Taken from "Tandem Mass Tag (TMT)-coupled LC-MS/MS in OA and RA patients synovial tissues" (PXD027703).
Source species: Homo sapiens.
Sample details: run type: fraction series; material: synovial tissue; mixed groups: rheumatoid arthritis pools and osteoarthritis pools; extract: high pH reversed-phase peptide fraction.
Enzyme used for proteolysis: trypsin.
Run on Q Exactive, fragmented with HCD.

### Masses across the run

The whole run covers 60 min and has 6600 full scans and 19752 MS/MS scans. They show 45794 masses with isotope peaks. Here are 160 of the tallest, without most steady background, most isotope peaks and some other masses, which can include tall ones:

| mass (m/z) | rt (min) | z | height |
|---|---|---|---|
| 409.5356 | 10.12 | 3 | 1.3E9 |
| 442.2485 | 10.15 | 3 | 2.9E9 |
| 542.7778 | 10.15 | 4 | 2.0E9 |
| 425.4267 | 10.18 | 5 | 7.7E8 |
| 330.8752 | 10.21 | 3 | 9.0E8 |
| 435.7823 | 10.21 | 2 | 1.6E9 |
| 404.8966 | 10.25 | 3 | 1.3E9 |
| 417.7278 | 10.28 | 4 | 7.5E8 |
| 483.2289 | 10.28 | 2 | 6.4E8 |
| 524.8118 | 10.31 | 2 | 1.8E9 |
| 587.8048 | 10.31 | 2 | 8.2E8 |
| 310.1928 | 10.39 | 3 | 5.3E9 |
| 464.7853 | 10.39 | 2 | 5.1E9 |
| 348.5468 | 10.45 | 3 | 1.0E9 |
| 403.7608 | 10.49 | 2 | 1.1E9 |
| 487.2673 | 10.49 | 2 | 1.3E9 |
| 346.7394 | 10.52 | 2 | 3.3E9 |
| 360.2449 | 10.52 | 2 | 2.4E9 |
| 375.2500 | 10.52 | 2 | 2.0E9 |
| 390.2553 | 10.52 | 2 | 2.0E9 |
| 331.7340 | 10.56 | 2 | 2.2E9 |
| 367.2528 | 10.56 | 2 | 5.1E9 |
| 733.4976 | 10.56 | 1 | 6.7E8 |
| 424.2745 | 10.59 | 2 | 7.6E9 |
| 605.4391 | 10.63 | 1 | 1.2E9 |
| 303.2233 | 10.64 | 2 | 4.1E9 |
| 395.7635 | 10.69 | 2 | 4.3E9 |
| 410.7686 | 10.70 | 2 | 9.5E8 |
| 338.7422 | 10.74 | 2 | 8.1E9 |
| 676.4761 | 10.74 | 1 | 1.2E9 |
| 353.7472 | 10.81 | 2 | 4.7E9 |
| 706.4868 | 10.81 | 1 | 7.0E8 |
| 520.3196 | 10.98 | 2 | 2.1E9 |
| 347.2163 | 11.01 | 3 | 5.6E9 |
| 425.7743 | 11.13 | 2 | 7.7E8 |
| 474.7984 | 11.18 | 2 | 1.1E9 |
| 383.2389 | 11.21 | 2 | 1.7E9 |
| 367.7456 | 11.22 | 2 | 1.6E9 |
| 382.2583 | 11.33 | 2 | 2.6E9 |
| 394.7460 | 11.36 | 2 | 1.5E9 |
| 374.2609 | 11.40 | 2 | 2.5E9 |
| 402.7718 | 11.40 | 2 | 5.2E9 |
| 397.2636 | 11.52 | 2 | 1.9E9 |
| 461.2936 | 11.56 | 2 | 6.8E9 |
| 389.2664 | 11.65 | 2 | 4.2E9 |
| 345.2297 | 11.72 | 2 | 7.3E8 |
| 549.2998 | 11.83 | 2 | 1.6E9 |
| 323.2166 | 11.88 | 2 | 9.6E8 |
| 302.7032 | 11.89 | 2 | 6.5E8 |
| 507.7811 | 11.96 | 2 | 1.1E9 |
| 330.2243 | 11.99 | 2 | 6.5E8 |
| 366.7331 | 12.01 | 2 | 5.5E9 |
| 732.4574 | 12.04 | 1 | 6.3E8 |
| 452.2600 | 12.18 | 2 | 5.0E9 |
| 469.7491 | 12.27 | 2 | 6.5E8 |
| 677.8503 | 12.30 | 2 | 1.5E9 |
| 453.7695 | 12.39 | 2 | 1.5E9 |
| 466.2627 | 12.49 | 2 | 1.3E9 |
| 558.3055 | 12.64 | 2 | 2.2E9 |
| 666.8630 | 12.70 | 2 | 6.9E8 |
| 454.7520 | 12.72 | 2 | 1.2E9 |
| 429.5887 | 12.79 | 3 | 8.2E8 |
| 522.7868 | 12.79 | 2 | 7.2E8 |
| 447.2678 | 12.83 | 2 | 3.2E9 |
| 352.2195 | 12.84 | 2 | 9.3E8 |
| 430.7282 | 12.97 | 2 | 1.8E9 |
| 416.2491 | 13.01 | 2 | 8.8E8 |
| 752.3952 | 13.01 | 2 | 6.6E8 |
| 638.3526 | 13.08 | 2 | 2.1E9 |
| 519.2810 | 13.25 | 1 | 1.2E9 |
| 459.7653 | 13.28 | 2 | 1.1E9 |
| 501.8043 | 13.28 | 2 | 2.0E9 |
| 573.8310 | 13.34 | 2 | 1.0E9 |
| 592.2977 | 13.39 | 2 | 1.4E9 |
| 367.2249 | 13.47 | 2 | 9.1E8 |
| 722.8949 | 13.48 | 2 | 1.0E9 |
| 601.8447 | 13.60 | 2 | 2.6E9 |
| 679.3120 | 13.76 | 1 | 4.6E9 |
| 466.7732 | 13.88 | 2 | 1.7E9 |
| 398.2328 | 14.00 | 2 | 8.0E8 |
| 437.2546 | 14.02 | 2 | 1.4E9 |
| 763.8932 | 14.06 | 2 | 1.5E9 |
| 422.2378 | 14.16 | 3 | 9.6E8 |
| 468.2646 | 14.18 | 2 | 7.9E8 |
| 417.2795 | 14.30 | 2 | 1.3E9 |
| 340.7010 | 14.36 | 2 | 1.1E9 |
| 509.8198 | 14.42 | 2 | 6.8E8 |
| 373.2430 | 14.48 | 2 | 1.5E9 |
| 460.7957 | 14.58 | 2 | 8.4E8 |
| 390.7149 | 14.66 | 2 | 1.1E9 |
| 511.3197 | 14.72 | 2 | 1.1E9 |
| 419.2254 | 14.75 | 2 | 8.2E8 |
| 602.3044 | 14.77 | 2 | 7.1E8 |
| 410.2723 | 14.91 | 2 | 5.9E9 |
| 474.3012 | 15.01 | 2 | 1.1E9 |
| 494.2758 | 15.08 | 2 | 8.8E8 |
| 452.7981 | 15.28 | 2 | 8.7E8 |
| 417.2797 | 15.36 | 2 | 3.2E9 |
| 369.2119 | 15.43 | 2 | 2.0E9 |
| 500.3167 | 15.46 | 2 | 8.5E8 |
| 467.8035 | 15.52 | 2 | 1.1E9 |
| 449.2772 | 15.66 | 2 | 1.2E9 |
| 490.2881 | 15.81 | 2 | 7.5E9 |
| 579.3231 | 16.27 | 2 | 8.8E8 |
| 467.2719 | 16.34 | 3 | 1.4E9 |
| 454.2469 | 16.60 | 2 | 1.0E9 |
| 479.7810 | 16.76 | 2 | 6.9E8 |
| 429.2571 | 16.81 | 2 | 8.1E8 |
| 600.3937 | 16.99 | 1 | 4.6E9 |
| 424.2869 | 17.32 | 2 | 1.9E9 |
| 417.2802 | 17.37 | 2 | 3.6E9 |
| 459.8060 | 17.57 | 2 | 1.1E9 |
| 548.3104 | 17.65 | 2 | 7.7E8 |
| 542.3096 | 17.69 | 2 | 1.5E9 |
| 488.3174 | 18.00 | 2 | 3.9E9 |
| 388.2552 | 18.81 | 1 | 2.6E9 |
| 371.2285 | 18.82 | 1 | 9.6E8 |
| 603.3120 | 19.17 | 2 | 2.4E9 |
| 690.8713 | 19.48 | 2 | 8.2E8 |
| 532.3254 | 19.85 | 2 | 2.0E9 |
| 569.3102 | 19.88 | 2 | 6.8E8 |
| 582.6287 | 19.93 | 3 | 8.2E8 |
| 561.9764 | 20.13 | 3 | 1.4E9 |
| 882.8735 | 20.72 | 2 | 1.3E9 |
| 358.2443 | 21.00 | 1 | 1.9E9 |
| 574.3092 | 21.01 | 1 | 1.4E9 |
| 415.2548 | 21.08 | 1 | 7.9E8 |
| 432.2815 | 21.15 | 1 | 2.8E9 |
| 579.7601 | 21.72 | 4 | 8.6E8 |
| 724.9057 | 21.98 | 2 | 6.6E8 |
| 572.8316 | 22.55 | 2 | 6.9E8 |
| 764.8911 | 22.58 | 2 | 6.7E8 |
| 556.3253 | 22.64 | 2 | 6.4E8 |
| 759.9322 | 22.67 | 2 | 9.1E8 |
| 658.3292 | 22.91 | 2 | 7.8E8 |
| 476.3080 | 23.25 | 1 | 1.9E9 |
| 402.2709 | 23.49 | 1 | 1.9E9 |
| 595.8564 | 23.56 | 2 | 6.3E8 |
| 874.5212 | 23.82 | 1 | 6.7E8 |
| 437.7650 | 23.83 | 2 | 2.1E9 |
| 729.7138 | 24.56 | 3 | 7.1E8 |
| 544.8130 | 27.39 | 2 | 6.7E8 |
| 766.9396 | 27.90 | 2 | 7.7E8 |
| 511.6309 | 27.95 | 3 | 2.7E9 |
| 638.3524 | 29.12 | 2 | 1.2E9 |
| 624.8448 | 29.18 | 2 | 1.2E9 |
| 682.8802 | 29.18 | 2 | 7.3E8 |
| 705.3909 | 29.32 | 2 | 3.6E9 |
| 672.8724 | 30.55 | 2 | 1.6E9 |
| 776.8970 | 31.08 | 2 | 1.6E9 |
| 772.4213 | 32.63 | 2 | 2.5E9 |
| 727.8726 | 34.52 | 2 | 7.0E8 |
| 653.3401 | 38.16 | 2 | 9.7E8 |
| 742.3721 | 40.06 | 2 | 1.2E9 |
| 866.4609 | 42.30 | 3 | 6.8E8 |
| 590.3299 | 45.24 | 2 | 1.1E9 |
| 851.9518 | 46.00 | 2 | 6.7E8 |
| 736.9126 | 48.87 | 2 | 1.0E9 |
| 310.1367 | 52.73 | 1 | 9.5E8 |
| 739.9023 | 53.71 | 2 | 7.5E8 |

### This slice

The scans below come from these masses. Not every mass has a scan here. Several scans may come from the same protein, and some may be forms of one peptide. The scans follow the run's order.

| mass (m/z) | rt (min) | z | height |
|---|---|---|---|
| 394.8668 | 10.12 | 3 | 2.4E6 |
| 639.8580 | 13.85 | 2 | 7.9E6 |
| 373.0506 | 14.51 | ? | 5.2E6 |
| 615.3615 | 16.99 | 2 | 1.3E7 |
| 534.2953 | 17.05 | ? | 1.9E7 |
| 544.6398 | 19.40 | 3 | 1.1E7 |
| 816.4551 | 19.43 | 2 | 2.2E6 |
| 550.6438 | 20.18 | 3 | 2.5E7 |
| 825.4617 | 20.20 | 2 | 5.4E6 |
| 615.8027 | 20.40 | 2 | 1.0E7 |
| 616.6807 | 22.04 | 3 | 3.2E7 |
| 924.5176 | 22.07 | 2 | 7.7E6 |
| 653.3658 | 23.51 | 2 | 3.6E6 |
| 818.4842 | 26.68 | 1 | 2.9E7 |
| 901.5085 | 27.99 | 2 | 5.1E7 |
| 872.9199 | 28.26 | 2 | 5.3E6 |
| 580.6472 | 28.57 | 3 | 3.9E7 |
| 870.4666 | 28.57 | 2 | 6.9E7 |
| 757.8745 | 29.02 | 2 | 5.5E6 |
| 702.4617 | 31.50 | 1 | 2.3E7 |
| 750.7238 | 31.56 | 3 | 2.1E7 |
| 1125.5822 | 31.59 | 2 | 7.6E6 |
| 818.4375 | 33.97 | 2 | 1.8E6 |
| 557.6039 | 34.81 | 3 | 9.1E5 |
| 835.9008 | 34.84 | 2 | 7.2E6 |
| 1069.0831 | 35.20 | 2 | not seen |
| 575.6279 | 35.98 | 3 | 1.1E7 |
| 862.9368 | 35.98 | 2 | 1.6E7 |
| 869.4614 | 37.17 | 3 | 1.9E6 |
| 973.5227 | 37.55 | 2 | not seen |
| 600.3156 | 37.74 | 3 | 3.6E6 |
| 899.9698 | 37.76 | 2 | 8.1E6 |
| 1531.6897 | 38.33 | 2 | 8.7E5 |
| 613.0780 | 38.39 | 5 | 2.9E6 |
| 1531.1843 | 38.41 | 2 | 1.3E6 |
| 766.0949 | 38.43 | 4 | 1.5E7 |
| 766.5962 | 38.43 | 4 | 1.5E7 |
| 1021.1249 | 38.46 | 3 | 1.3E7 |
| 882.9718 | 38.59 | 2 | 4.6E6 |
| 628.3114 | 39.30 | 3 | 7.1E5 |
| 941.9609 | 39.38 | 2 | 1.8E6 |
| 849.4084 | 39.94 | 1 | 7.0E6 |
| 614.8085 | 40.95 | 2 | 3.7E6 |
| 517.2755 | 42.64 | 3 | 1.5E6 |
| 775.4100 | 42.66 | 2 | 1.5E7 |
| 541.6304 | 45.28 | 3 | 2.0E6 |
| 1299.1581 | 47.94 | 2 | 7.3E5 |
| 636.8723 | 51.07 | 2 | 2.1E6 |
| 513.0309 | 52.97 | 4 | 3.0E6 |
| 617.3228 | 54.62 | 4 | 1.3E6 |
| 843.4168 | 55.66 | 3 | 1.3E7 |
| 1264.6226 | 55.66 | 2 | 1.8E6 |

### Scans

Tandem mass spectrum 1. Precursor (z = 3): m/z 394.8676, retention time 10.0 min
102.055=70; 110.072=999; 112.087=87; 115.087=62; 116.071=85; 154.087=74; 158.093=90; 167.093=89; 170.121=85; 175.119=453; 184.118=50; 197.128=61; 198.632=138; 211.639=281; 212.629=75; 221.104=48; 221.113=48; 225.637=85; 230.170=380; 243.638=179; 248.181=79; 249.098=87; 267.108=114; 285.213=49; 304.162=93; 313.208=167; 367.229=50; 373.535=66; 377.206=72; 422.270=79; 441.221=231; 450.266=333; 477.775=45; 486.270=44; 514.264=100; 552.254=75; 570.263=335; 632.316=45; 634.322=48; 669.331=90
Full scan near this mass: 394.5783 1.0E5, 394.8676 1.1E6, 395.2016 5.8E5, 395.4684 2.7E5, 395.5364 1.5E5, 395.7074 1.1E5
Likeliest peptide: [TMT6plex]-M[Oxidation]HVEHER [almost certain, 99%]
From: Scaffold attachment factor B1 (SAFB, Q15424)
Peak labels: 110.072 imm. H, 175.119 y_1, 230.170 intact tag, 570.263 y_4, 450.266 b_2-CH4SO, 441.221 y_3, 267.108 EH internal, 514.264 b_2, 304.162 y_2, 158.093 y_1-NH3, 669.331 y_5, 249.098 EH-H2O internal, 112.087 imm. R-NH3, 552.254 y_4-H2O, 377.206 b_1, 102.055 imm. E, 373.535 p-CH4SO^3, 221.113 y_3^2, 486.270 a_2

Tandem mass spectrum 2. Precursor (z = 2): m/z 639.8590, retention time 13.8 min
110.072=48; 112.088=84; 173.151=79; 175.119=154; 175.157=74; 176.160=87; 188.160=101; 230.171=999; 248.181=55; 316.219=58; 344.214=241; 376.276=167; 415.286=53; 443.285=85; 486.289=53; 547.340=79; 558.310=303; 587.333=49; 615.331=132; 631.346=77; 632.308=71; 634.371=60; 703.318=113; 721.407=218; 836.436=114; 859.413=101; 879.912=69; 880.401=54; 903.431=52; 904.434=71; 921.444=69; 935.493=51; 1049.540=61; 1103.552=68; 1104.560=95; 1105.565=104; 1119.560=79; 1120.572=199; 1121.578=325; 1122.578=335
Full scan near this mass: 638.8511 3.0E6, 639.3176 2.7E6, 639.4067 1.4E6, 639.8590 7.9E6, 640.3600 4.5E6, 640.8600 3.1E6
Likeliest peptide: [TMT6plex]-NVDSSGNK[TMT6plex] [almost certain, 99%]
From: Scaffold attachment factor B1 (SAFB, Q15424)
Peak labels: 230.171 intact tag, 558.310 b_3, 344.214 b_1, 721.407 y_5, 376.276 y_1, 836.436 y_6, 443.285 b_2, 547.340 y_3, 631.346 p-NH3^2, 634.371 y_4, 316.219 a_1, 415.286 a_2, 903.431 b_7, 935.493 y_7

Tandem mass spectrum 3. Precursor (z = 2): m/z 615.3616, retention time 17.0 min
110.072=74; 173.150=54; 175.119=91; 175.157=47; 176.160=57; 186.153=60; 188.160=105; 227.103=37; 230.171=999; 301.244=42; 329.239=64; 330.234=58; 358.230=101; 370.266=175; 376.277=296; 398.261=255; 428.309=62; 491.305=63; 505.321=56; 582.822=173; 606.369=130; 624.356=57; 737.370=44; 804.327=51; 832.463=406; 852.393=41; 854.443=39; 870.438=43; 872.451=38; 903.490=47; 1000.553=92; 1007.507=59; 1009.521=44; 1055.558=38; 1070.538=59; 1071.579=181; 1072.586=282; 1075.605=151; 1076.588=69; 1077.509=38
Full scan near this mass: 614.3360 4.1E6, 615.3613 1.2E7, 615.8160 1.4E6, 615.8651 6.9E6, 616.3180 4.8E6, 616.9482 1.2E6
Likeliest peptide: [TMT6plex]-PAPETEK[TMT6plex] [almost certain, 98%]
From: Complement C3 (C3, P01024)
Peak labels: 230.171 intact tag, 832.463 y_5, 376.277 y_1, 398.261 b_2, 370.266 a_2, 606.369 y_3, 624.356 b_4, 505.321 y_2, 903.490 y_6, 854.443 b_6

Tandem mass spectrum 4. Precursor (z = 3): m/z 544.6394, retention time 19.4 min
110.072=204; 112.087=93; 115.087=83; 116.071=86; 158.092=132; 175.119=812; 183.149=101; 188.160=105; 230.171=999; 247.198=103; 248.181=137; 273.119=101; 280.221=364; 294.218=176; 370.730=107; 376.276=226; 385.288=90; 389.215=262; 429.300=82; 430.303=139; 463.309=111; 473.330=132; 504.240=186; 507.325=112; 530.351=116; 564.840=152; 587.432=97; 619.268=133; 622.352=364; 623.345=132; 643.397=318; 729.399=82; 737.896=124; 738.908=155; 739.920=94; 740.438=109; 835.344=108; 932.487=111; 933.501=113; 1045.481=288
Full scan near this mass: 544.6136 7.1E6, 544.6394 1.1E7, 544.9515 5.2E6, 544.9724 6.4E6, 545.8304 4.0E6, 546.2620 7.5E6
Likeliest peptide: [TMT6plex]-K[TMT6plex]PITDDDVDR [almost certain, 99%]
From: Coatomer subunit beta (COPB1, P53618)
Peak labels: 230.171 intact tag, 175.119 y_1, 622.352 b_7^2, 1045.481 y_9, 389.215 y_3, 504.240 y_4, 294.218 b_1^2, 564.840 b_6^2, 619.268 y_5, 158.092 y_1-NH3, 507.325 b_5^2, 835.344 y_7, 273.119 y_2-NH3, 587.432 b_1, 112.087 imm. R-NH3, 729.399 b_9^2

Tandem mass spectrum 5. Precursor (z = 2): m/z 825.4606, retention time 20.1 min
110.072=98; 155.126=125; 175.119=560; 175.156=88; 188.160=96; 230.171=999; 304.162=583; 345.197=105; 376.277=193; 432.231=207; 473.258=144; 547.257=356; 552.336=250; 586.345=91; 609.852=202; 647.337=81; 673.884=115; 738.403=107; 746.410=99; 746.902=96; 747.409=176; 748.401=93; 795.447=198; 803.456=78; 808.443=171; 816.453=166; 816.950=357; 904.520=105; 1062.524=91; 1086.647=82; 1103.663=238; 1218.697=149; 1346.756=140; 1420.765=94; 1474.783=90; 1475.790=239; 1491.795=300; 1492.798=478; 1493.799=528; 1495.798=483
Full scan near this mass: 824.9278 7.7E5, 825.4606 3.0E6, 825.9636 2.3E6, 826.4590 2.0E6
Likeliest peptide: [TMT6plex]-SDDK[TMT6plex]VTLEER [almost certain, 99%]
From: Complement C3 (C3, P01024)
Peak labels: 230.171 intact tag, 304.162 y_2, 175.119 y_1, 816.950 p-NH3^2, 547.257 b_3, 552.336 y_7^2, 1475.790 b_9, 1103.663 y_7, 432.231 b_2, 609.852 y_8^2, 816.453 p-H2O^2, 1218.697 y_8, 1346.756 b_8, 673.884 b_8^2, 738.403 b_9^2, 904.520 b_4, 746.410 y_6, 1086.647 y_7-NH3, 647.337 y_5

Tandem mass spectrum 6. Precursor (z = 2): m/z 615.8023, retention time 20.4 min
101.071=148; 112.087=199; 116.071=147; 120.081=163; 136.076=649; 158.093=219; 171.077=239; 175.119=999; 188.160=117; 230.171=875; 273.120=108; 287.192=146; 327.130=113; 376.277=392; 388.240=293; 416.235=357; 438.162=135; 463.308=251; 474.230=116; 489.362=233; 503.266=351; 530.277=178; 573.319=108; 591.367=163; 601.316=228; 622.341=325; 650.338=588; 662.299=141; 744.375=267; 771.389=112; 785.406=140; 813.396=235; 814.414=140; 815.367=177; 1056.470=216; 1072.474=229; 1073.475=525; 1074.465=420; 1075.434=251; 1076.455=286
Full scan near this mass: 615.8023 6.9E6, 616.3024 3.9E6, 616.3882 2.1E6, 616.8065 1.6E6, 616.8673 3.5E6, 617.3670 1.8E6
Likeliest peptide: [TMT6plex]-GESFYQDR [almost certain, 99%]
From: Arginine--tRNA ligase, cytoplasmic (RARS1, P54136)
Peak labels: 175.119 y_1, 230.171 intact tag, 136.076 imm. Y, 650.338 b_4, 416.235 b_2, 503.266 b_3, 622.341 a_4, 388.240 a_2, 813.396 b_5, 158.093 y_1-NH3, 1056.470 b_7, 112.087 imm. R-NH3, 815.367 y_6, 120.081 imm. F, 101.071 imm. Q, 287.192 b_1, 785.406 a_5, 273.120 y_2-NH3

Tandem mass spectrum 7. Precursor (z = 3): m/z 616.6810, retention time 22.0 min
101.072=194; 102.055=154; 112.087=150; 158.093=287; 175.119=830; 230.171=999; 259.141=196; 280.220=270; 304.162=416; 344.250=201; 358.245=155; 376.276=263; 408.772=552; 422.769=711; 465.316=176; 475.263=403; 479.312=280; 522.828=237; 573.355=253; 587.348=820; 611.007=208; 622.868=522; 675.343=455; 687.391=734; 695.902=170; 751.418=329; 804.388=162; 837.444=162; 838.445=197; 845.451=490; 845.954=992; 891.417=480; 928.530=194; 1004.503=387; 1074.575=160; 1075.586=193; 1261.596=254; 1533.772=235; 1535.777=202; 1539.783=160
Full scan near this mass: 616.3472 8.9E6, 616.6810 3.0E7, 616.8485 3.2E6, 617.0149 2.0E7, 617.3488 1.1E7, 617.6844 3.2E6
Likeliest peptide: [TMT6plex]-K[TMT6plex]QELSEAEQATR [almost certain, 99%]
From: Complement C3 (C3, P01024)
Peak labels: 230.171 intact tag, 175.119 y_1, 587.348 b_6^2, 687.391 b_8^2, 422.769 b_3^2, 622.868 b_7^2, 891.417 y_8, 675.343 y_6, 475.263 y_4, 1004.503 y_9, 751.418 b_9^2, 158.093 y_1-NH3, 479.312 b_4^2, 1261.596 y_11, 522.828 b_5^2, 611.007 p-NH3^3, 259.141 y_2-NH3, 101.072 imm. Q, 804.388 y_7, 358.245 b_2^2, 102.055 imm. E, 112.087 imm. R-NH3

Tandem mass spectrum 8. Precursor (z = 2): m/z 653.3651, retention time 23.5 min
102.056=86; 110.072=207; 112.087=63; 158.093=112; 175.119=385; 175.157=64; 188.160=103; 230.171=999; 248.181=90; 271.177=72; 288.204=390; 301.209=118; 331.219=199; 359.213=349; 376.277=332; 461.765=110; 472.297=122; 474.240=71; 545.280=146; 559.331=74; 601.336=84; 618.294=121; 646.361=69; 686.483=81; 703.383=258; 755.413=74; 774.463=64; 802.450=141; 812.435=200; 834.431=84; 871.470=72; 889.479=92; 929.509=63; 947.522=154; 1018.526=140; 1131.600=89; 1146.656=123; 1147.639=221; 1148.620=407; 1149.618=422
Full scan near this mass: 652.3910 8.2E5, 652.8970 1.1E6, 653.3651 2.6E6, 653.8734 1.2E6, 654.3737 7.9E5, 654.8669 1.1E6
Likeliest peptide: [TMT6plex]-Q[Deamidated]LSSGVSEIR [almost certain, 99%]
From: Heat shock protein beta-1 (HSPB1, P04792)
Peak labels: 230.171 intact tag, 288.204 y_2, 175.119 y_1, 359.213 b_1, 703.383 b_5, 331.219 a_1, 947.522 y_9, 802.450 b_6, 1018.526 b_8, 472.297 b_2, 158.093 y_1-NH3, 889.479 b_7, 1131.600 b_9, 102.056 imm. E, 834.431 y_8, 559.331 b_3, 871.470 b_7-H2O, 271.177 y_2-NH3, 646.361 b_4, 929.509 y_9-H2O, 112.087 imm. R-NH3

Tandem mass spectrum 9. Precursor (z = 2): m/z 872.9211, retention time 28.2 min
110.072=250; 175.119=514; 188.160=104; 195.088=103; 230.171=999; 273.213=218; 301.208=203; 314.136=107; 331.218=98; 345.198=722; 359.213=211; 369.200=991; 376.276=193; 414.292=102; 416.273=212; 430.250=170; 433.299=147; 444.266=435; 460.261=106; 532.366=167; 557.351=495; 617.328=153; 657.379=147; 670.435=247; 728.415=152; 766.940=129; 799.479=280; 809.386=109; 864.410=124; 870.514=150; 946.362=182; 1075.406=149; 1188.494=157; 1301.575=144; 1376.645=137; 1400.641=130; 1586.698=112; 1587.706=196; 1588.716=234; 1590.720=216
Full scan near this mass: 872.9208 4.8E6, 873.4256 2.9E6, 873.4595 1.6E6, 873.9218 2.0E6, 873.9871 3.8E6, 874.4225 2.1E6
Likeliest peptide: [TMT6plex]-DVLLEAC[Carbamidomethyl]C[Carbamidomethyl]ADGHR [almost certain, 99%]
From: Fibulin-1 (FBLN1, P23142)
Peak labels: 230.171 intact tag, 369.200 y_3, 345.198 b_1, 175.119 y_1, 557.351 b_3, 444.266 b_2, 799.479 b_5, 110.072 imm. H, 670.435 b_4, 416.273 a_2, 946.362 y_8, 1188.494 y_10, 870.514 b_6, 1075.406 y_9, 1301.575 y_11, 1376.645 b_10, 1400.641 y_12, 864.410 p-NH3^2, 195.088 GH internal

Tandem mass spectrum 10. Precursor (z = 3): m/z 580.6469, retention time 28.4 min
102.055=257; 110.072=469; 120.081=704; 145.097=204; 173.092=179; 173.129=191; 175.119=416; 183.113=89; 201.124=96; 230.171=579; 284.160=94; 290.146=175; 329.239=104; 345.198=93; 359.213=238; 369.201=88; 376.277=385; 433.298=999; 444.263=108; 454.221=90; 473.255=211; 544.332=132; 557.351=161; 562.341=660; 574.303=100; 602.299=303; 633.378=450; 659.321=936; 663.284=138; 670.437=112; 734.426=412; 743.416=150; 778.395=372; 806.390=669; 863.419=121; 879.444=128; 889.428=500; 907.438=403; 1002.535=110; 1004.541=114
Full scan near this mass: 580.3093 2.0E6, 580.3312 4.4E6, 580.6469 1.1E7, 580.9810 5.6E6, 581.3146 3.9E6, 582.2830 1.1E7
Likeliest peptide: [TMT6plex]-ENEGFTVTAEGK[TMT6plex] [almost certain, 99%]
From: Complement C3 (C3, P01024)
Peak labels: 433.298 y_2, 659.321 b_4, 120.081 imm. F, 806.390 b_5, 562.341 y_3, 230.171 intact tag, 889.428 b_6-H2O, 633.378 y_4, 734.426 y_5, 907.438 b_6, 376.277 y_1, 778.395 a_5, 602.299 b_3, 102.055 imm. E, 359.213 b_1, 473.255 b_2, 145.097 TA-CO internal, 173.129 TV-CO internal, 173.092 TA internal, 544.332 y_3-H2O, 879.444 a_6, 574.303 a_3, 201.124 TV internal, 183.113 TV-H2O internal

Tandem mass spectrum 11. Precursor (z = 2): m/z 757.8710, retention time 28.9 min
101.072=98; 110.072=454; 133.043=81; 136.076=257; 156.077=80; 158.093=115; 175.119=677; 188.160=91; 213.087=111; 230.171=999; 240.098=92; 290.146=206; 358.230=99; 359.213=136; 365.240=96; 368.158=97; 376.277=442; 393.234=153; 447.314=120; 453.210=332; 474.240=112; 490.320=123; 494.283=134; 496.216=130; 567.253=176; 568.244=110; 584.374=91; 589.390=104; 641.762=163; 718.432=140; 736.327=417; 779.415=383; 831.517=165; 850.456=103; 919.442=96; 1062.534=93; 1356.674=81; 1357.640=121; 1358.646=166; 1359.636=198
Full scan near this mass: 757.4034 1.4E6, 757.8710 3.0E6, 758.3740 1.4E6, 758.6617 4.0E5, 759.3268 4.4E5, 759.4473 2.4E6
Likeliest peptide: [TMT6plex]-YTLGDAPDYDR [almost certain, 99%]
From: Glutathione S-transferase Mu 5 (GSTM5, P46439)
Peak labels: 230.171 intact tag, 175.119 y_1, 736.327 y_6, 779.415 b_5, 453.210 y_3, 136.076 imm. Y, 290.146 y_2, 393.234 b_1, 494.283 b_2, 158.093 y_1-NH3, 850.456 b_6, 365.240 a_1, 1062.534 b_8

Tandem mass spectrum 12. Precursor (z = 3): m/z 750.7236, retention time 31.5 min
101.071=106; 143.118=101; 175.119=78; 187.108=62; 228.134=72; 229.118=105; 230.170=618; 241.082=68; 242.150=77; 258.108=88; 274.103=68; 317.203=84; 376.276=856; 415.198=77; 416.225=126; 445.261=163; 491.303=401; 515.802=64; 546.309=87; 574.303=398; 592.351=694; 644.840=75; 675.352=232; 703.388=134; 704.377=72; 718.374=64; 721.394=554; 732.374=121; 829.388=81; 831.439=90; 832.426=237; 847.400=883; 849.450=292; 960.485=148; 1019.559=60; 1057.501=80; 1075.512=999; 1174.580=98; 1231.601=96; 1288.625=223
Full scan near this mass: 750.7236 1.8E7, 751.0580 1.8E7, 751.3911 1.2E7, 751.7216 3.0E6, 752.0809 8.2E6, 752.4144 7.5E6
Likeliest peptide: [TMT6plex]-SQETGDLDVGGLQETDK[TMT6plex] [almost certain, 99%]
From: Fibulin-1 (FBLN1, P23142)
Peak labels: 1075.512 b_8, 847.400 b_6, 376.276 y_1, 592.351 y_3, 230.170 intact tag, 721.394 y_4, 491.303 y_2, 574.303 b_3, 849.450 y_5, 832.426 y_5-NH3, 675.352 b_4, 1288.625 b_11, 445.261 b_2, 960.485 b_7, 703.388 y_4-H2O, 416.225 y_5-H2O^2, 732.374 b_5, 101.071 imm. Q, 229.118 DL internal, 1174.580 b_9, 1231.601 b_10, 831.439 y_5-H2O, 258.108 QE internal, 546.309 a_3, 317.203 b_1, 829.388 b_6-H2O, 1057.501 b_8-H2O, 242.150 LQ internal, 704.377 a_5, 228.134 GGL internal, 274.103 TGD internal, 1019.559 y_7

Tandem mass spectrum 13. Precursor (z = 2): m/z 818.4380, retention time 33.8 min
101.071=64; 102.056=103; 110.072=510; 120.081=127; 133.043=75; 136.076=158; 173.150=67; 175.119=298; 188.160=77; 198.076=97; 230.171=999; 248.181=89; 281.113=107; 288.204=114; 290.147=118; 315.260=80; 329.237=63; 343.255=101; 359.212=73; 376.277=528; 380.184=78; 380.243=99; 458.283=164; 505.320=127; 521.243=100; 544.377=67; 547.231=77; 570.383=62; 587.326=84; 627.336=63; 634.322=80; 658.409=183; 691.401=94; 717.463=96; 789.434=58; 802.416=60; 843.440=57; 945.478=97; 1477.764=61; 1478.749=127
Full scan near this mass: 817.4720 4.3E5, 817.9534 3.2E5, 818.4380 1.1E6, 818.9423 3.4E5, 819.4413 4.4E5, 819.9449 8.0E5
Likeliest peptide: [TMT6plex]-LDETEQWEK[TMT6plex] [almost certain, 99%]
From: Complement C3 (C3, P01024)
Peak labels: 230.171 intact tag, 376.277 y_1, 458.283 b_2, 505.320 y_2, 102.056 imm. E, 343.255 b_1, 945.478 b_6, 691.401 y_3, 587.326 b_3, 315.260 a_1, 101.071 imm. Q

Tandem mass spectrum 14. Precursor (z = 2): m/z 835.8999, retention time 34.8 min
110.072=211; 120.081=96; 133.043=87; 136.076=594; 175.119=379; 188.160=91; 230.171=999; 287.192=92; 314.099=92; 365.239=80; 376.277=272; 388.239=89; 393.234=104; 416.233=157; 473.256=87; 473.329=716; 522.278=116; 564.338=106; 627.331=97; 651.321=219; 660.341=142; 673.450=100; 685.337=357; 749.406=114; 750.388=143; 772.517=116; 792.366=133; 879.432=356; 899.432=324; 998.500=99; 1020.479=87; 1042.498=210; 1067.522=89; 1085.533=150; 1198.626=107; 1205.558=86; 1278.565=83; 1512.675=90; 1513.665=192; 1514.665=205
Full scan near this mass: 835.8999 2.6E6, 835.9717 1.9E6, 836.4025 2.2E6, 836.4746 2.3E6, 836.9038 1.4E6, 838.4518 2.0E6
Likeliest peptide: [TMT6plex]-YEEVEYYYQR [almost certain, 99%]
From: Kinesin light chain 1 (KLC1, Q07866)
Peak labels: 230.171 intact tag, 136.076 imm. Y, 175.119 y_1, 879.432 b_5, 651.321 b_3, 1042.498 b_6, 750.388 b_4, 792.366 y_5, 522.278 b_2, 393.234 b_1, 1020.479 y_7, 1205.558 b_7, 1278.565 y_9, 365.239 a_1

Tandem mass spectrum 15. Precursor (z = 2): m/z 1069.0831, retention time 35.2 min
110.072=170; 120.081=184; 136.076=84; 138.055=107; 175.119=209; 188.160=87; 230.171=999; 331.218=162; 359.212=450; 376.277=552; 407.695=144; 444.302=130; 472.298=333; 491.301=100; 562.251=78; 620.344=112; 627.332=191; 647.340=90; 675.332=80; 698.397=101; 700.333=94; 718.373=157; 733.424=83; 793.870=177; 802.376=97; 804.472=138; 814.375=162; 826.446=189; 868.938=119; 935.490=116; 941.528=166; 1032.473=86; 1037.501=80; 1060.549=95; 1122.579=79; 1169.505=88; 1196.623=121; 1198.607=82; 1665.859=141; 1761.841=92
Likeliest peptide: [TMT6plex]-ELPEQLQEHAIEDK[TMT6plex] [almost certain, 99%]
From: Scaffold attachment factor B1 (SAFB, Q15424)
Peak labels: 230.171 intact tag, 376.277 y_1, 359.212 b_1, 472.298 b_2, 826.446 b_5, 110.072 imm. H, 941.528 y_6, 331.218 a_1, 1665.859 y_12, 804.472 y_5, 444.302 a_2, 1196.623 b_8, 620.344 y_3, 698.397 b_4, 491.301 y_2, 1060.549 p-NH3^2, 733.424 y_4, 1198.607 y_8

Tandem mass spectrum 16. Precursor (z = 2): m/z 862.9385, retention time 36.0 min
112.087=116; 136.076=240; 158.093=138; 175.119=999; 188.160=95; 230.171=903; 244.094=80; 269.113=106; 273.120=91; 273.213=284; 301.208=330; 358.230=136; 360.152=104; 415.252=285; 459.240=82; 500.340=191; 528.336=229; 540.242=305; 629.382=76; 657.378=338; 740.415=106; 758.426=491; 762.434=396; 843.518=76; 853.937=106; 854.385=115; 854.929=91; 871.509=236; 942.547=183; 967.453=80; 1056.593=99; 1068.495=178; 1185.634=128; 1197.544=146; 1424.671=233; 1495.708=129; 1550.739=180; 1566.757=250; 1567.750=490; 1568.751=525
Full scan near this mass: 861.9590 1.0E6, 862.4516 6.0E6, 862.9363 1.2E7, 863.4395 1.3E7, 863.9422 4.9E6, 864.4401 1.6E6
Likeliest peptide: [TMT6plex]-AGGIETIANEYSDR [almost certain, 99%]
From: Heat shock 70 kDa protein 4 (HSPA4, P34932)
Peak labels: 175.119 y_1, 230.171 intact tag, 758.426 b_6, 657.378 b_5, 301.208 b_1, 540.242 y_4, 415.252 b_3, 273.213 a_1, 136.076 imm. Y, 871.509 b_7, 1424.671 y_13, 528.336 b_4, 500.340 a_4, 942.547 b_8, 1068.495 y_9, 1197.544 y_10, 158.093 y_1-NH3, 358.230 b_2, 1185.634 b_10, 112.087 imm. R-NH3, 853.937 p-H2O^2, 740.415 b_6-H2O, 360.152 y_3-NH3, 1056.593 b_9, 273.120 y_2-NH3, 244.094 NE internal, 967.453 y_8, 629.382 a_5, 843.518 a_7

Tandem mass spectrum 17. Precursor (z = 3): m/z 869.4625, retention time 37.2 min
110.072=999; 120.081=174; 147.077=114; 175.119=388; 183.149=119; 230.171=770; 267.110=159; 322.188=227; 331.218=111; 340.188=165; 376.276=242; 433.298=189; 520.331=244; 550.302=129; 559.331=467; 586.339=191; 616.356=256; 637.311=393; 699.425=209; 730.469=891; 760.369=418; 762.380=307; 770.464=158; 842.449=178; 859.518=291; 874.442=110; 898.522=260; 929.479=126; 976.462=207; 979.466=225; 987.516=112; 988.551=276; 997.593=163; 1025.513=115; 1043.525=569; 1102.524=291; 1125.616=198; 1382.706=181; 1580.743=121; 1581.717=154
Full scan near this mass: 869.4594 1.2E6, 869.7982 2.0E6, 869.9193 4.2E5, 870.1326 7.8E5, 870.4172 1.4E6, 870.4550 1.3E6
Likeliest peptide: [TMT6plex]-TLDGPESNPLEVHEEPLSGK[TMT6plex] [almost certain, 99%]
From: Raftlin (RFTN1, Q14699)
Peak labels: 110.072 imm. H, 730.469 y_5, 230.171 intact tag, 1043.525 b_8, 559.331 b_3, 859.518 y_6, 988.551 y_7, 616.356 b_4, 520.331 y_3, 376.276 y_1, 1125.616 y_8, 433.298 y_2, 1382.706 b_11, 842.449 b_6, 340.188 PLE internal, 267.110 HE internal, 929.479 b_7, 1025.513 b_8-H2O, 987.516 y_16-NH3^2, 331.218 b_1, 874.442 b_14^2

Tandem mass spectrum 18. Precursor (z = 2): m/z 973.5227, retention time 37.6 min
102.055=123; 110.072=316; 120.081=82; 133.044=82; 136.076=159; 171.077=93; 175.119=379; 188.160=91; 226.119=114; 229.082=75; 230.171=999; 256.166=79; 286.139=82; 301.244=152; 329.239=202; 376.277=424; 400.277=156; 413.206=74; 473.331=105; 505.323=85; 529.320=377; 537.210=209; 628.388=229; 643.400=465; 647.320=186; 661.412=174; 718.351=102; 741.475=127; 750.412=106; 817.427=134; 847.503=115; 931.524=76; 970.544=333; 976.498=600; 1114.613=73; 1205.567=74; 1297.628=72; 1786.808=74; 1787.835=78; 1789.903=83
Likeliest peptide: [TMT6plex]-VAEVLNDPENMEK[TMT6plex] [almost certain, 99%]
From: Kinesin light chain 1 (KLC1, Q07866)
Peak labels: 230.171 intact tag, 976.498 y_6, 376.277 y_1, 529.320 b_3, 970.544 b_7, 628.388 b_4, 329.239 b_1, 400.277 b_2, 301.244 a_1, 741.475 b_5, 102.055 imm. E, 505.323 y_2, 1205.567 y_8

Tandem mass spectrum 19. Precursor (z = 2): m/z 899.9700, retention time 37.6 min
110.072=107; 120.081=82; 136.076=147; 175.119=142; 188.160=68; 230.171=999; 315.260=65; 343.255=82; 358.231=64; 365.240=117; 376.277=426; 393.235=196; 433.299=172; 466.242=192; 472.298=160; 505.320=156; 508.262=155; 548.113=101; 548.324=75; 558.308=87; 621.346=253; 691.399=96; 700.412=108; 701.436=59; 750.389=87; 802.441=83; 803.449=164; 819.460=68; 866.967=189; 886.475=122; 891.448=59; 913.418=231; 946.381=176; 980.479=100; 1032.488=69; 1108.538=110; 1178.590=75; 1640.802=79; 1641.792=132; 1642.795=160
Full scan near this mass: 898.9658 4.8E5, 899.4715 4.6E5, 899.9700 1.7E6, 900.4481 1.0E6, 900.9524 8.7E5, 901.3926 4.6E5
Against scan 13, the neutral mass is about 163.06 Da heavier. The peaks in common include scan 13's y_1, y_2 and y_3. Moved by the same mass: that scan's b_2 to 621.346 (b_3 here), b_3 to 750.389 (b_4 here), b_6 to 1108.538 (b_7 here).
Likeliest peptide: [TMT6plex]-YLDETEQWEK[TMT6plex] [almost certain, 98%]
From: Complement C3 (C3, P01024)
Peak labels: 230.171 intact tag, 376.277 y_1, 621.346 b_3, 393.235 b_1, 466.242 y_5-NH3^2, 505.320 y_2, 136.076 imm. Y, 365.240 a_1, 1108.538 b_7, 980.479 b_6, 691.399 y_3, 750.389 b_4, 1178.590 y_7, 819.460 y_4, 891.448 p-NH3^2

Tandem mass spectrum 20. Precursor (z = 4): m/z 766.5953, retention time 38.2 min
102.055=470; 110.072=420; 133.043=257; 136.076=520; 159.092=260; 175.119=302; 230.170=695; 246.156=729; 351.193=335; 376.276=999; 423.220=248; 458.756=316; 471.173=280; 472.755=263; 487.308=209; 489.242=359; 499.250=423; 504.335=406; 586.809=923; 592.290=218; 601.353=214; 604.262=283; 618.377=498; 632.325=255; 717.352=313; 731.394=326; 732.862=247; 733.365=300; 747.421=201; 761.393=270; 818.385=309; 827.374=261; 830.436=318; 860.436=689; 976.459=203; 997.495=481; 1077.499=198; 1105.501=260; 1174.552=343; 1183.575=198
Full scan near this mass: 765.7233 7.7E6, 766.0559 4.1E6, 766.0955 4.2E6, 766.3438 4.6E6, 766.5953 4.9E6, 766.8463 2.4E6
Likeliest peptide: [TMT6plex]-DTWVEHWPEEDEC[Carbamidomethyl]QDEENQK[TMT6plex] isolated at M+2 [highly likely, 95%]
From: Complement C3 (C3, P01024)
Peak labels: 376.276 y_1, 230.170 intact tag, 860.436 b_5, 618.377 y_3, 997.495 b_6, 102.055 imm. E, 499.250 b_6^2, 110.072 imm. H, 504.335 y_2, 731.394 b_4, 471.173 PEED internal, 827.374 b_11^2, 159.092 imm. W, 133.043 imm. C(cam), 632.325 b_3, 592.290 b_7^2, 601.353 y_3-NH3, 487.308 y_2-NH3, 747.421 y_4, 1183.575 b_7

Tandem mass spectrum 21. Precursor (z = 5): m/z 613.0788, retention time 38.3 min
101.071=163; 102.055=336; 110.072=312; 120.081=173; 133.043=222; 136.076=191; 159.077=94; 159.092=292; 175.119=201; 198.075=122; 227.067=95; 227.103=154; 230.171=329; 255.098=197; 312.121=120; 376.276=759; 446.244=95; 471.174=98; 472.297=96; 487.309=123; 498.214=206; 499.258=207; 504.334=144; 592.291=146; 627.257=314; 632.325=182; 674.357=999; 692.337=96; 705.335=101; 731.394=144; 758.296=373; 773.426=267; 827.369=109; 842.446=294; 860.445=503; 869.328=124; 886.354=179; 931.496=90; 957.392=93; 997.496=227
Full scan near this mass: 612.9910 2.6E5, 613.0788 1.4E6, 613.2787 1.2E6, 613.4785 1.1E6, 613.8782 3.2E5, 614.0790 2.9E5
Likeliest peptide: [TMT6plex]-DTWVEHWPEEDEC[Carbamidomethyl]QDEENQK[TMT6plex] [almost certain, 99%]
From: Complement C3 (C3, P01024)
Peak labels: 376.276 y_1, 102.055 imm. E, 230.171 intact tag, 110.072 imm. H, 159.092 imm. W, 997.496 b_6, 133.043 imm. C(cam), 632.325 b_3, 101.071 imm. Q, 592.291 b_7^2, 731.394 b_4, 504.334 y_2, 487.309 y_2-NH3, 827.369 b_11^2, 705.335 b_9^2, 471.174 PEED internal, 446.244 b_2

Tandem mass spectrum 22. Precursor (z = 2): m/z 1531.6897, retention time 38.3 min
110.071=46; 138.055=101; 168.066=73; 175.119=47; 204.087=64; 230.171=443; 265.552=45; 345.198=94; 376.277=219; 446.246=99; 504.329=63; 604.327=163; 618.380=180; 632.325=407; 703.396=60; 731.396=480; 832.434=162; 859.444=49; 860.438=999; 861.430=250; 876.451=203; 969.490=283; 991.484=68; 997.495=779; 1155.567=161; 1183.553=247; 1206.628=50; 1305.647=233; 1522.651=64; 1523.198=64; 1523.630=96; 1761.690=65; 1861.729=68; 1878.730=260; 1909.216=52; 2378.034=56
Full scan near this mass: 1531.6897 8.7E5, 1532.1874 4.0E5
Likeliest peptide: [TMT6plex]-DTWVEHWPEEDEC[Carbamidomethyl]QDEENQK[TMT6plex] isolated at M+1 [almost certain, 99%]
From: Complement C3 (C3, P01024)
Peak labels: 860.438 b_5, 997.495 b_6, 731.396 b_4, 230.171 intact tag, 632.325 b_3, 1183.553 b_7, 376.277 y_1, 876.451 y_5, 618.380 y_3, 604.327 a_3, 446.246 b_2, 1523.630 y_10, 345.198 b_1, 991.484 y_6, 1861.729 y_13-NH3, 1522.651 p-NH3^2, 504.329 y_2, 703.396 a_4, 859.444 y_5-NH3, 110.071 imm. H

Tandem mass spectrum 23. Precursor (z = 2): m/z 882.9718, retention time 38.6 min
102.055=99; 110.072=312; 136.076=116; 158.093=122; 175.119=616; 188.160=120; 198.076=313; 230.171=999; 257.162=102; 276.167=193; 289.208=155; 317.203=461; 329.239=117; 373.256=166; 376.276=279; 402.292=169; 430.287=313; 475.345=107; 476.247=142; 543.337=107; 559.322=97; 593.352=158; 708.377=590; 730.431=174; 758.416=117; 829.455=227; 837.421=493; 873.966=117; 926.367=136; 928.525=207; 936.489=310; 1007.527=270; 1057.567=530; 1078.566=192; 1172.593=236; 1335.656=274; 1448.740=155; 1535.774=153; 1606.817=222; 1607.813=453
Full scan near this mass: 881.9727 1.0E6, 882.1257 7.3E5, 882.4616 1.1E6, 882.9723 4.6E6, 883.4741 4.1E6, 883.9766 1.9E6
Likeliest peptide: [TMT6plex]-SLYDEVAAQGEVVR [almost certain, 99%]
From: Bifunctional glutamate/proline--tRNA ligase (EPRS1, P07814)
Peak labels: 230.171 intact tag, 175.119 y_1, 708.377 b_4, 1057.567 y_10, 837.421 b_5, 317.203 b_1, 430.287 b_2, 936.489 b_6, 1335.656 y_12, 1007.527 b_7, 1172.593 y_11, 829.455 y_8, 928.525 y_9, 1078.566 b_8, 402.292 a_2, 373.256 y_3, 593.352 b_3, 1448.740 y_13, 289.208 a_1, 158.093 y_1-NH3, 758.416 y_7, 873.966 p-H2O^2, 136.076 imm. Y, 257.162 y_2-NH3, 102.055 imm. E, 559.322 y_5

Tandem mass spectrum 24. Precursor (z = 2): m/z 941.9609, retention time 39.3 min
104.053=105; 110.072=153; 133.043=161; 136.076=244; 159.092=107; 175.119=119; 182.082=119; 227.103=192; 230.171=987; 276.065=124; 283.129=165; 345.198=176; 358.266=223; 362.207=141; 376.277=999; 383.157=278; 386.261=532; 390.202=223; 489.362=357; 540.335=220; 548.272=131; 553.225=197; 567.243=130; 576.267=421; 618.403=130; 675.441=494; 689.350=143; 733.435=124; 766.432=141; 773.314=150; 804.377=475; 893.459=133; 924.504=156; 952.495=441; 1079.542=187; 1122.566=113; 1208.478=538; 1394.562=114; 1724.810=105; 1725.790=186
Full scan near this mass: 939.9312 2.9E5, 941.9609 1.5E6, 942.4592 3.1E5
Likeliest peptide: [TMT6plex]-C[Carbamidomethyl]GEIDC[Carbamidomethyl]EDWIK[TMT6plex] [almost certain, 99%]
From: Bifunctional glutamate/proline--tRNA ligase (EPRS1, P07814)
Peak labels: 376.277 y_1, 230.171 intact tag, 1208.478 b_8, 675.441 y_3, 804.377 b_5, 576.267 b_3, 489.362 y_2, 358.266 y_1-H2O, 390.202 b_1, 1079.542 y_6, 133.043 imm. C(cam), 689.350 b_4, 362.207 a_1, 548.272 a_3, 276.065 DC[Carbamidomethyl] internal, 1394.562 b_9, 159.092 imm. W

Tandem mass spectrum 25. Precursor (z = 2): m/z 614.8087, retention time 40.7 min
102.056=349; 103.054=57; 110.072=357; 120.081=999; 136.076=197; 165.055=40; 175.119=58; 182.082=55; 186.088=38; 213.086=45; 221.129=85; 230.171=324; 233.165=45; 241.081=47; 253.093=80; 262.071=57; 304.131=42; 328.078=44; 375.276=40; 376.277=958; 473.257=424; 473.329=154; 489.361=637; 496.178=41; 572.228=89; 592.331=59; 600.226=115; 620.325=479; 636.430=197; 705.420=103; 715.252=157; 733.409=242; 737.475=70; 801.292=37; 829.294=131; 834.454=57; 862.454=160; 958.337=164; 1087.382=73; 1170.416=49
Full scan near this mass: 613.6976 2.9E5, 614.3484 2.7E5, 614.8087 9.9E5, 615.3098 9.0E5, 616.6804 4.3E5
Likeliest peptide: [TMT6plex]-AGDFLEANY [almost certain, 99%]
From: Complement C3 (C3, P01024)
Peak labels: 120.081 imm. F, 620.325 b_4, 473.257 b_3, 102.056 imm. E, 230.171 intact tag, 733.409 b_5, 136.076 imm. Y, 862.454 b_6, 705.420 a_5, 592.331 a_4, 834.454 a_6, 182.082 y_1

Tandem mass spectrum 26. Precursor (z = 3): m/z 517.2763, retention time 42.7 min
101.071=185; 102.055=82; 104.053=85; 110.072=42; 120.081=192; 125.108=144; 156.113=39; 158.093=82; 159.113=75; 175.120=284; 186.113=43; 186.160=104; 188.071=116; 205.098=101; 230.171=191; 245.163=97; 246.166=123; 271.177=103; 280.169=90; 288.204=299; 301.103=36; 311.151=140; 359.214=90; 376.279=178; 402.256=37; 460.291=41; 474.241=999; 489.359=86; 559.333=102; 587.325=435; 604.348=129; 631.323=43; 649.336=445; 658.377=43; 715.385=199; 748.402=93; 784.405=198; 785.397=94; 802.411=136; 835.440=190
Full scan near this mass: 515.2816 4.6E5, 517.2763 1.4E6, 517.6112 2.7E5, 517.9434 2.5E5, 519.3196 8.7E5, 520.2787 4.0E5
Likeliest peptide: [TMT6plex]-EDIQSVMTEIR [almost certain, 99%]
From: Coatomer subunit beta (COPB1, P53618)
Peak labels: 474.241 b_2, 649.336 y_5, 587.325 b_3, 288.204 y_2, 175.120 y_1, 715.385 b_4, 784.405 b_5-H2O, 230.171 intact tag, 835.440 y_7, 101.071 imm. Q, 802.411 b_5, 271.177 y_2-NH3, 559.333 a_3, 785.397 b_5-NH3, 748.402 y_6, 359.214 b_1, 104.053 imm. M, 158.093 y_1-NH3, 102.055 imm. E, 631.323 y_5-H2O

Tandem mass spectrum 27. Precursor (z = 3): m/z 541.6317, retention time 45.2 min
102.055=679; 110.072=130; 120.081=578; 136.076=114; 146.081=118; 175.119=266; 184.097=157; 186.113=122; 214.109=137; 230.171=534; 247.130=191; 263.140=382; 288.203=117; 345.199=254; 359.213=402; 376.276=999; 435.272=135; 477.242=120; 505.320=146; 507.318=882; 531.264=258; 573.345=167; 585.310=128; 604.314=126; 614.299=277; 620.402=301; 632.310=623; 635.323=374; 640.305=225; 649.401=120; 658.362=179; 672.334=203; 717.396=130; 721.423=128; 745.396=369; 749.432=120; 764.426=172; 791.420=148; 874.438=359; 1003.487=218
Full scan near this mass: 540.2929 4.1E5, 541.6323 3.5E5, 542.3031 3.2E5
Likeliest peptide: [TMT6plex]-DGETLEELMK[TMT6plex] [almost certain, 99%]
From: Plastin-3 (PLS3, P13797)
Peak labels: 376.276 y_1, 507.318 y_2, 102.055 imm. E, 632.310 b_4, 230.171 intact tag, 745.396 b_5, 874.438 b_6, 620.402 y_3, 614.299 b_4-H2O, 531.264 b_3, 345.199 b_1, 1003.487 b_7, 717.396 a_5, 604.314 a_4

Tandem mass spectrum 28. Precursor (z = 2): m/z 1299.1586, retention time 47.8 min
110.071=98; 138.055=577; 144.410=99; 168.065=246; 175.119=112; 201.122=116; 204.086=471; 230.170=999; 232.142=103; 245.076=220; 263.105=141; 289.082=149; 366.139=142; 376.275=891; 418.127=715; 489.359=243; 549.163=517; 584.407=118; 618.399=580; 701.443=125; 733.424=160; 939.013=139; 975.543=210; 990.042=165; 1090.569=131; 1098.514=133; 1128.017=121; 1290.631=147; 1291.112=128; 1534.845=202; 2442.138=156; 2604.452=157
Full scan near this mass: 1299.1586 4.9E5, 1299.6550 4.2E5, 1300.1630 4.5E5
Likeliest peptide: [Acetyl]-MDEMATTQISK[TMT6plex]DELDELK[TMT6plex] [almost certain, 99%]
From: Plastin-3 (PLS3, P13797)
Peak labels: 230.170 intact tag, 376.275 y_1, 418.127 b_3, 618.399 y_3, 549.163 b_4, 489.359 y_2, 245.076 DE internal, 975.543 y_6, 1534.845 y_9, 733.424 y_4, 289.082 b_2, 1290.631 p-NH3^2, 939.013 y_12^2, 1090.569 y_7, 201.122 IS internal

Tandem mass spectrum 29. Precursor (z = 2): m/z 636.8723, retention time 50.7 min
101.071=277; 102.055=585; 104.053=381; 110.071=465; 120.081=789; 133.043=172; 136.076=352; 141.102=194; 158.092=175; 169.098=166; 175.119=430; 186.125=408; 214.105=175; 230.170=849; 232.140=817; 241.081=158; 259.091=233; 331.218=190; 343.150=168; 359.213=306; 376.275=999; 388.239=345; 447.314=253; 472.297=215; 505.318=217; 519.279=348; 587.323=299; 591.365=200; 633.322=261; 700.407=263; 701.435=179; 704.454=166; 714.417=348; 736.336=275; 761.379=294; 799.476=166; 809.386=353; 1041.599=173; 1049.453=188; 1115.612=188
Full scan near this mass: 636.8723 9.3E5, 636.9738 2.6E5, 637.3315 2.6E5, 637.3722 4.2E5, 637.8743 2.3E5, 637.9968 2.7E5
Likeliest peptide: [TMT6plex]-EILEVLDGR [almost certain, 98%]
From: Coiled-coil and C2 domain-containing protein 1A (CC2D1A, Q6P1N0)
Peak labels: 230.170 intact tag, 232.140 y_2, 102.055 imm. E, 175.119 y_1, 714.417 b_4, 359.213 b_1, 472.297 b_2, 331.218 a_1, 158.092 y_1-NH3, 1041.599 b_7

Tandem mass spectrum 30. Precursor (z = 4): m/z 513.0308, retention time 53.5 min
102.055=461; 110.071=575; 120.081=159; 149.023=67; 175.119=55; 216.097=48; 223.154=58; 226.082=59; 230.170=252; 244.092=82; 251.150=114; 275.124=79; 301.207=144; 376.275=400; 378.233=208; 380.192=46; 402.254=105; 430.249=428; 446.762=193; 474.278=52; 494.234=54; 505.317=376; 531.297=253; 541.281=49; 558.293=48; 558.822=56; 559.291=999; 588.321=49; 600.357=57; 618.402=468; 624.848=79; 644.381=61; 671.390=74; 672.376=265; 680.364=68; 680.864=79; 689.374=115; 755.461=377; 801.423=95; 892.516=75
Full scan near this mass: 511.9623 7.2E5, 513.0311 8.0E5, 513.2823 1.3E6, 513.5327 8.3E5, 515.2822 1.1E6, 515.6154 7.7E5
Likeliest peptide: [TMT6plex]-AEELENELHHLEK[TMT6plex] [almost certain, 99%]
From: Girdin (CCDC88A, Q3V6T2)
Peak labels: 559.291 b_3, 110.071 imm. H, 618.402 y_3, 102.055 imm. E, 430.249 b_2, 376.275 y_1, 755.461 y_4, 505.317 y_2, 672.376 b_4, 531.297 a_3, 230.170 intact tag, 378.233 y_4^2, 446.762 y_5^2, 301.207 b_1, 689.374 y_9^2, 251.150 LH internal, 402.254 a_2, 801.423 b_5, 244.092 EN internal, 275.124 HH internal, 680.864 y_9-H2O^2 13C, 624.848 y_8^2, 892.516 y_5, 680.364 y_9-H2O^2, 644.381 a_4, 226.082 EN-H2O internal, 223.154 LH-CO internal, 558.822 y_7-H2O^2, 494.234 NELH internal, 541.281 b_3-H2O, 216.097 EN-CO internal, 380.192 ELH internal

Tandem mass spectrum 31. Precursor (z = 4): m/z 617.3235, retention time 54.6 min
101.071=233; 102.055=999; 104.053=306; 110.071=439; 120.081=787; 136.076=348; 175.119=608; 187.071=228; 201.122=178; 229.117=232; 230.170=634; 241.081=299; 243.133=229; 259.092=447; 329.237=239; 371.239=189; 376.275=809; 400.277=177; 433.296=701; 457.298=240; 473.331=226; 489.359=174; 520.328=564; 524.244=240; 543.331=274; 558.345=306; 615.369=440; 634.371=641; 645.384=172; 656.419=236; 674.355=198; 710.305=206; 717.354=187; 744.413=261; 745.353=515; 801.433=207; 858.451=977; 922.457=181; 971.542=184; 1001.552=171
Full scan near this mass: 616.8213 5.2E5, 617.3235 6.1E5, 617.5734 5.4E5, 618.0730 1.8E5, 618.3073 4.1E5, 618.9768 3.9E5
Likeliest peptide: [TMT6plex]-GAEEEPPPPLQAVLVADSFDR [highly likely, 90%]
From: Translation initiation factor eIF2B subunit epsilon (EIF2B5, Q13144)
Peak labels: 102.055 imm. E, 120.081 imm. F, 230.170 intact tag, 175.119 y_1, 745.353 b_5, 524.244 y_4, 101.071 imm. Q, 710.305 y_6, 717.354 a_5, 922.457 y_8

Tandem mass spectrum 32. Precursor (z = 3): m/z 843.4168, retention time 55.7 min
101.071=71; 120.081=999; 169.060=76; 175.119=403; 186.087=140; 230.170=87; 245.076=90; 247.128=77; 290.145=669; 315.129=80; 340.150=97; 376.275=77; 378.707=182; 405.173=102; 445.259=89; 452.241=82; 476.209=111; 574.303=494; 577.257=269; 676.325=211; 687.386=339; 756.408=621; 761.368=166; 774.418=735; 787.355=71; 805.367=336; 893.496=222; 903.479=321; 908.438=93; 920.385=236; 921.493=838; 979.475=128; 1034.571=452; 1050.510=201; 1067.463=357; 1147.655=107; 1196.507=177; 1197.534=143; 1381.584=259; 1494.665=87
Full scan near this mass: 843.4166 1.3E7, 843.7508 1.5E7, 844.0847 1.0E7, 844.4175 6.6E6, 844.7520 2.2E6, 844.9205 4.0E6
Likeliest peptide: [TMT6plex]-NTEISFILGQEFDEVTADDR [almost certain, 99%]
From: Fatty acid-binding protein, adipocyte (FABP4, P15090)
Peak labels: 120.081 imm. F, 921.493 b_6, 774.418 b_5, 290.145 y_2, 756.408 b_5-H2O, 574.303 b_3, 1034.571 b_7, 175.119 y_1, 1067.463 y_9, 687.386 b_4, 805.367 y_7, 903.479 b_6-H2O, 577.257 y_5, 1381.584 y_12, 893.496 a_6, 676.325 y_6, 1196.507 y_10, 186.087 GQ internal, 476.209 y_4, 1147.655 b_8, 405.173 y_3, 245.076 DE internal, 445.259 b_2, 1494.665 y_13, 230.170 intact tag, 315.129 GQE internal, 787.355 y_7-H2O, 101.071 imm. Q

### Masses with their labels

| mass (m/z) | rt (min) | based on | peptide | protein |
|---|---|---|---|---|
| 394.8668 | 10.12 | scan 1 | [TMT6plex]-M[Oxidation]HVEHER | SAFB |
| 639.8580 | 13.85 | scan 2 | [TMT6plex]-NVDSSGNK[TMT6plex] | SAFB |
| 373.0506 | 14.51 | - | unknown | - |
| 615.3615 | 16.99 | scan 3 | [TMT6plex]-PAPETEK[TMT6plex] | C3 |
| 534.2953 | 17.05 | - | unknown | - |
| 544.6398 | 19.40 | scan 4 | [TMT6plex]-K[TMT6plex]PITDDDVDR | COPB1 |
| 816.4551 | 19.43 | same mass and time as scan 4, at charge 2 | [TMT6plex]-K[TMT6plex]PITDDDVDR | COPB1 |
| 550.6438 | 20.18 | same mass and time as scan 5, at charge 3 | [TMT6plex]-SDDK[TMT6plex]VTLEER | C3 |
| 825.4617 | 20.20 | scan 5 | [TMT6plex]-SDDK[TMT6plex]VTLEER | C3 |
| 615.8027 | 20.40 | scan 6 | [TMT6plex]-GESFYQDR | RARS1 |
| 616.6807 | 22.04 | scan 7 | [TMT6plex]-K[TMT6plex]QELSEAEQATR | C3 |
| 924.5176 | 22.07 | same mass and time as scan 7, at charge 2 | [TMT6plex]-K[TMT6plex]QELSEAEQATR | C3 |
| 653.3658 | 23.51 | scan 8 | [TMT6plex]-Q[Deamidated]LSSGVSEIR | HSPB1 |
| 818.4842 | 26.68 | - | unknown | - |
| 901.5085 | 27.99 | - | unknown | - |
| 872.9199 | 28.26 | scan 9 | [TMT6plex]-DVLLEAC[Carbamidomethyl]C[Carbamidomethyl]ADGHR | FBLN1 |
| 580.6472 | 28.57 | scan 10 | [TMT6plex]-ENEGFTVTAEGK[TMT6plex] | C3 |
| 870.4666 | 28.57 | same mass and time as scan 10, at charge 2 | [TMT6plex]-ENEGFTVTAEGK[TMT6plex] | C3 |
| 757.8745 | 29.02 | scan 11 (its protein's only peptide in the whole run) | [TMT6plex]-YTLGDAPDYDR | GSTM5 (rests on one peptide) |
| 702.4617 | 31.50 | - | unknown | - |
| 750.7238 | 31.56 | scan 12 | [TMT6plex]-SQETGDLDVGGLQETDK[TMT6plex] | FBLN1 |
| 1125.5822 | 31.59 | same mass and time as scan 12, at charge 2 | [TMT6plex]-SQETGDLDVGGLQETDK[TMT6plex] | FBLN1 |
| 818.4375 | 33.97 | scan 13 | [TMT6plex]-LDETEQWEK[TMT6plex] | C3 |
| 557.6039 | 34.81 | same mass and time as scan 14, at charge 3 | [TMT6plex]-YEEVEYYYQR | KLC1 |
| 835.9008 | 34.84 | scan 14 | [TMT6plex]-YEEVEYYYQR | KLC1 |
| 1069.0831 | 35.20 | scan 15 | [TMT6plex]-ELPEQLQEHAIEDK[TMT6plex] | SAFB |
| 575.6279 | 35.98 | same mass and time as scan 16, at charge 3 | [TMT6plex]-AGGIETIANEYSDR | HSPA4 |
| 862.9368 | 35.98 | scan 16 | [TMT6plex]-AGGIETIANEYSDR | HSPA4 |
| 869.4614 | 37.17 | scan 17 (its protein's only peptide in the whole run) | [TMT6plex]-TLDGPESNPLEVHEEPLSGK[TMT6plex] | RFTN1 (rests on one peptide) |
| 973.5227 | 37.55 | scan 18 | [TMT6plex]-VAEVLNDPENMEK[TMT6plex] | KLC1 |
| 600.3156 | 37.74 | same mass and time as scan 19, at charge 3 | [TMT6plex]-YLDETEQWEK[TMT6plex] | C3 |
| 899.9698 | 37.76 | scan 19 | [TMT6plex]-YLDETEQWEK[TMT6plex] | C3 |
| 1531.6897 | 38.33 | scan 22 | [TMT6plex]-DTWVEHWPEEDEC[Carbamidomethyl]QDEENQK[TMT6plex] isolated at M+1 | C3 |
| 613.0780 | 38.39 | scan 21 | [TMT6plex]-DTWVEHWPEEDEC[Carbamidomethyl]QDEENQK[TMT6plex] | C3 |
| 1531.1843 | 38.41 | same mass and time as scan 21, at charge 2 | [TMT6plex]-DTWVEHWPEEDEC[Carbamidomethyl]QDEENQK[TMT6plex] | C3 |
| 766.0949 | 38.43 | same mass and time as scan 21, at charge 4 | [TMT6plex]-DTWVEHWPEEDEC[Carbamidomethyl]QDEENQK[TMT6plex] | C3 |
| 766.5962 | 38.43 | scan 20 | [TMT6plex]-DTWVEHWPEEDEC[Carbamidomethyl]QDEENQK[TMT6plex] isolated at M+2 | C3 |
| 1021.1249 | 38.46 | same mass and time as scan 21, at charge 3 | [TMT6plex]-DTWVEHWPEEDEC[Carbamidomethyl]QDEENQK[TMT6plex] | C3 |
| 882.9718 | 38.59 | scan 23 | [TMT6plex]-SLYDEVAAQGEVVR | EPRS1 |
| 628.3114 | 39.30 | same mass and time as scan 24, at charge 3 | [TMT6plex]-C[Carbamidomethyl]GEIDC[Carbamidomethyl]EDWIK[TMT6plex] | EPRS1 |
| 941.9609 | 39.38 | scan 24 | [TMT6plex]-C[Carbamidomethyl]GEIDC[Carbamidomethyl]EDWIK[TMT6plex] | EPRS1 |
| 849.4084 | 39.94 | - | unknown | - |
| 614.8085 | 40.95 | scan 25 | [TMT6plex]-AGDFLEANY | C3 |
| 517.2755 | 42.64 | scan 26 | [TMT6plex]-EDIQSVMTEIR | COPB1 |
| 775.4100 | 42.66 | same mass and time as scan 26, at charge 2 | [TMT6plex]-EDIQSVMTEIR | COPB1 |
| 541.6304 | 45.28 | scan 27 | [TMT6plex]-DGETLEELMK[TMT6plex] | PLS3 |
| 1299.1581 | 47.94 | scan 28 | [Acetyl]-MDEMATTQISK[TMT6plex]DELDELK[TMT6plex] | PLS3 |
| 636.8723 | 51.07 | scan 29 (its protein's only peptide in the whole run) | [TMT6plex]-EILEVLDGR | CC2D1A (rests on one peptide) |
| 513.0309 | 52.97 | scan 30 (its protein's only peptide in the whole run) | [TMT6plex]-AEELENELHHLEK[TMT6plex] | CCDC88A (rests on one peptide) |
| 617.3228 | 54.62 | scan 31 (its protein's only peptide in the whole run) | [TMT6plex]-GAEEEPPPPLQAVLVADSFDR | EIF2B5 (rests on one peptide) |
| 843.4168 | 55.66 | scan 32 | [TMT6plex]-NTEISFILGQEFDEVTADDR | FABP4 |
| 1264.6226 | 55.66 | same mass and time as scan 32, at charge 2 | [TMT6plex]-NTEISFILGQEFDEVTADDR | FABP4 |

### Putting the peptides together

- Scans 1, 2 and 15: 3 peptides of Scaffold attachment factor B1 (SAFB, Q15424). These scans cover residues 47-54, 173-186 and 674-680 of its 915 residues.
- Scans 3, 5, 7, 10, 13, 19, 20, 21, 22 and 25: 8 peptides of Complement C3 (C3, P01024). These scans cover residues 428-439, 1027-1036, 1172-1180, 1326-1337, 1369-1375, 1523-1532 and 1625-1644 of its 1663 residues.
- Scans 4 and 26: 2 peptides of Coatomer subunit beta (COPB1, P53618). These scans cover residues 470-480 and 603-612 of its 953 residues.
- Scans 9 and 12: 2 peptides of Fibulin-1 (FBLN1, P23142). These scans cover residues 30-42 and 147-163 of its 703 residues.
- Scans 14 and 18: 2 peptides of Kinesin light chain 1 (KLC1, Q07866). These scans cover residues 355-364 and 506-518 of its 573 residues.
- Scans 23 and 24: 2 peptides of Bifunctional glutamate/proline--tRNA ligase (EPRS1, P07814). These scans cover residues 825-838 and 1448-1458 of its 1512 residues.
- Scans 27 and 28: 2 peptides of Plastin-3 (PLS3, P13797). These scans cover residues 1-18 and 257-266 of its 630 residues.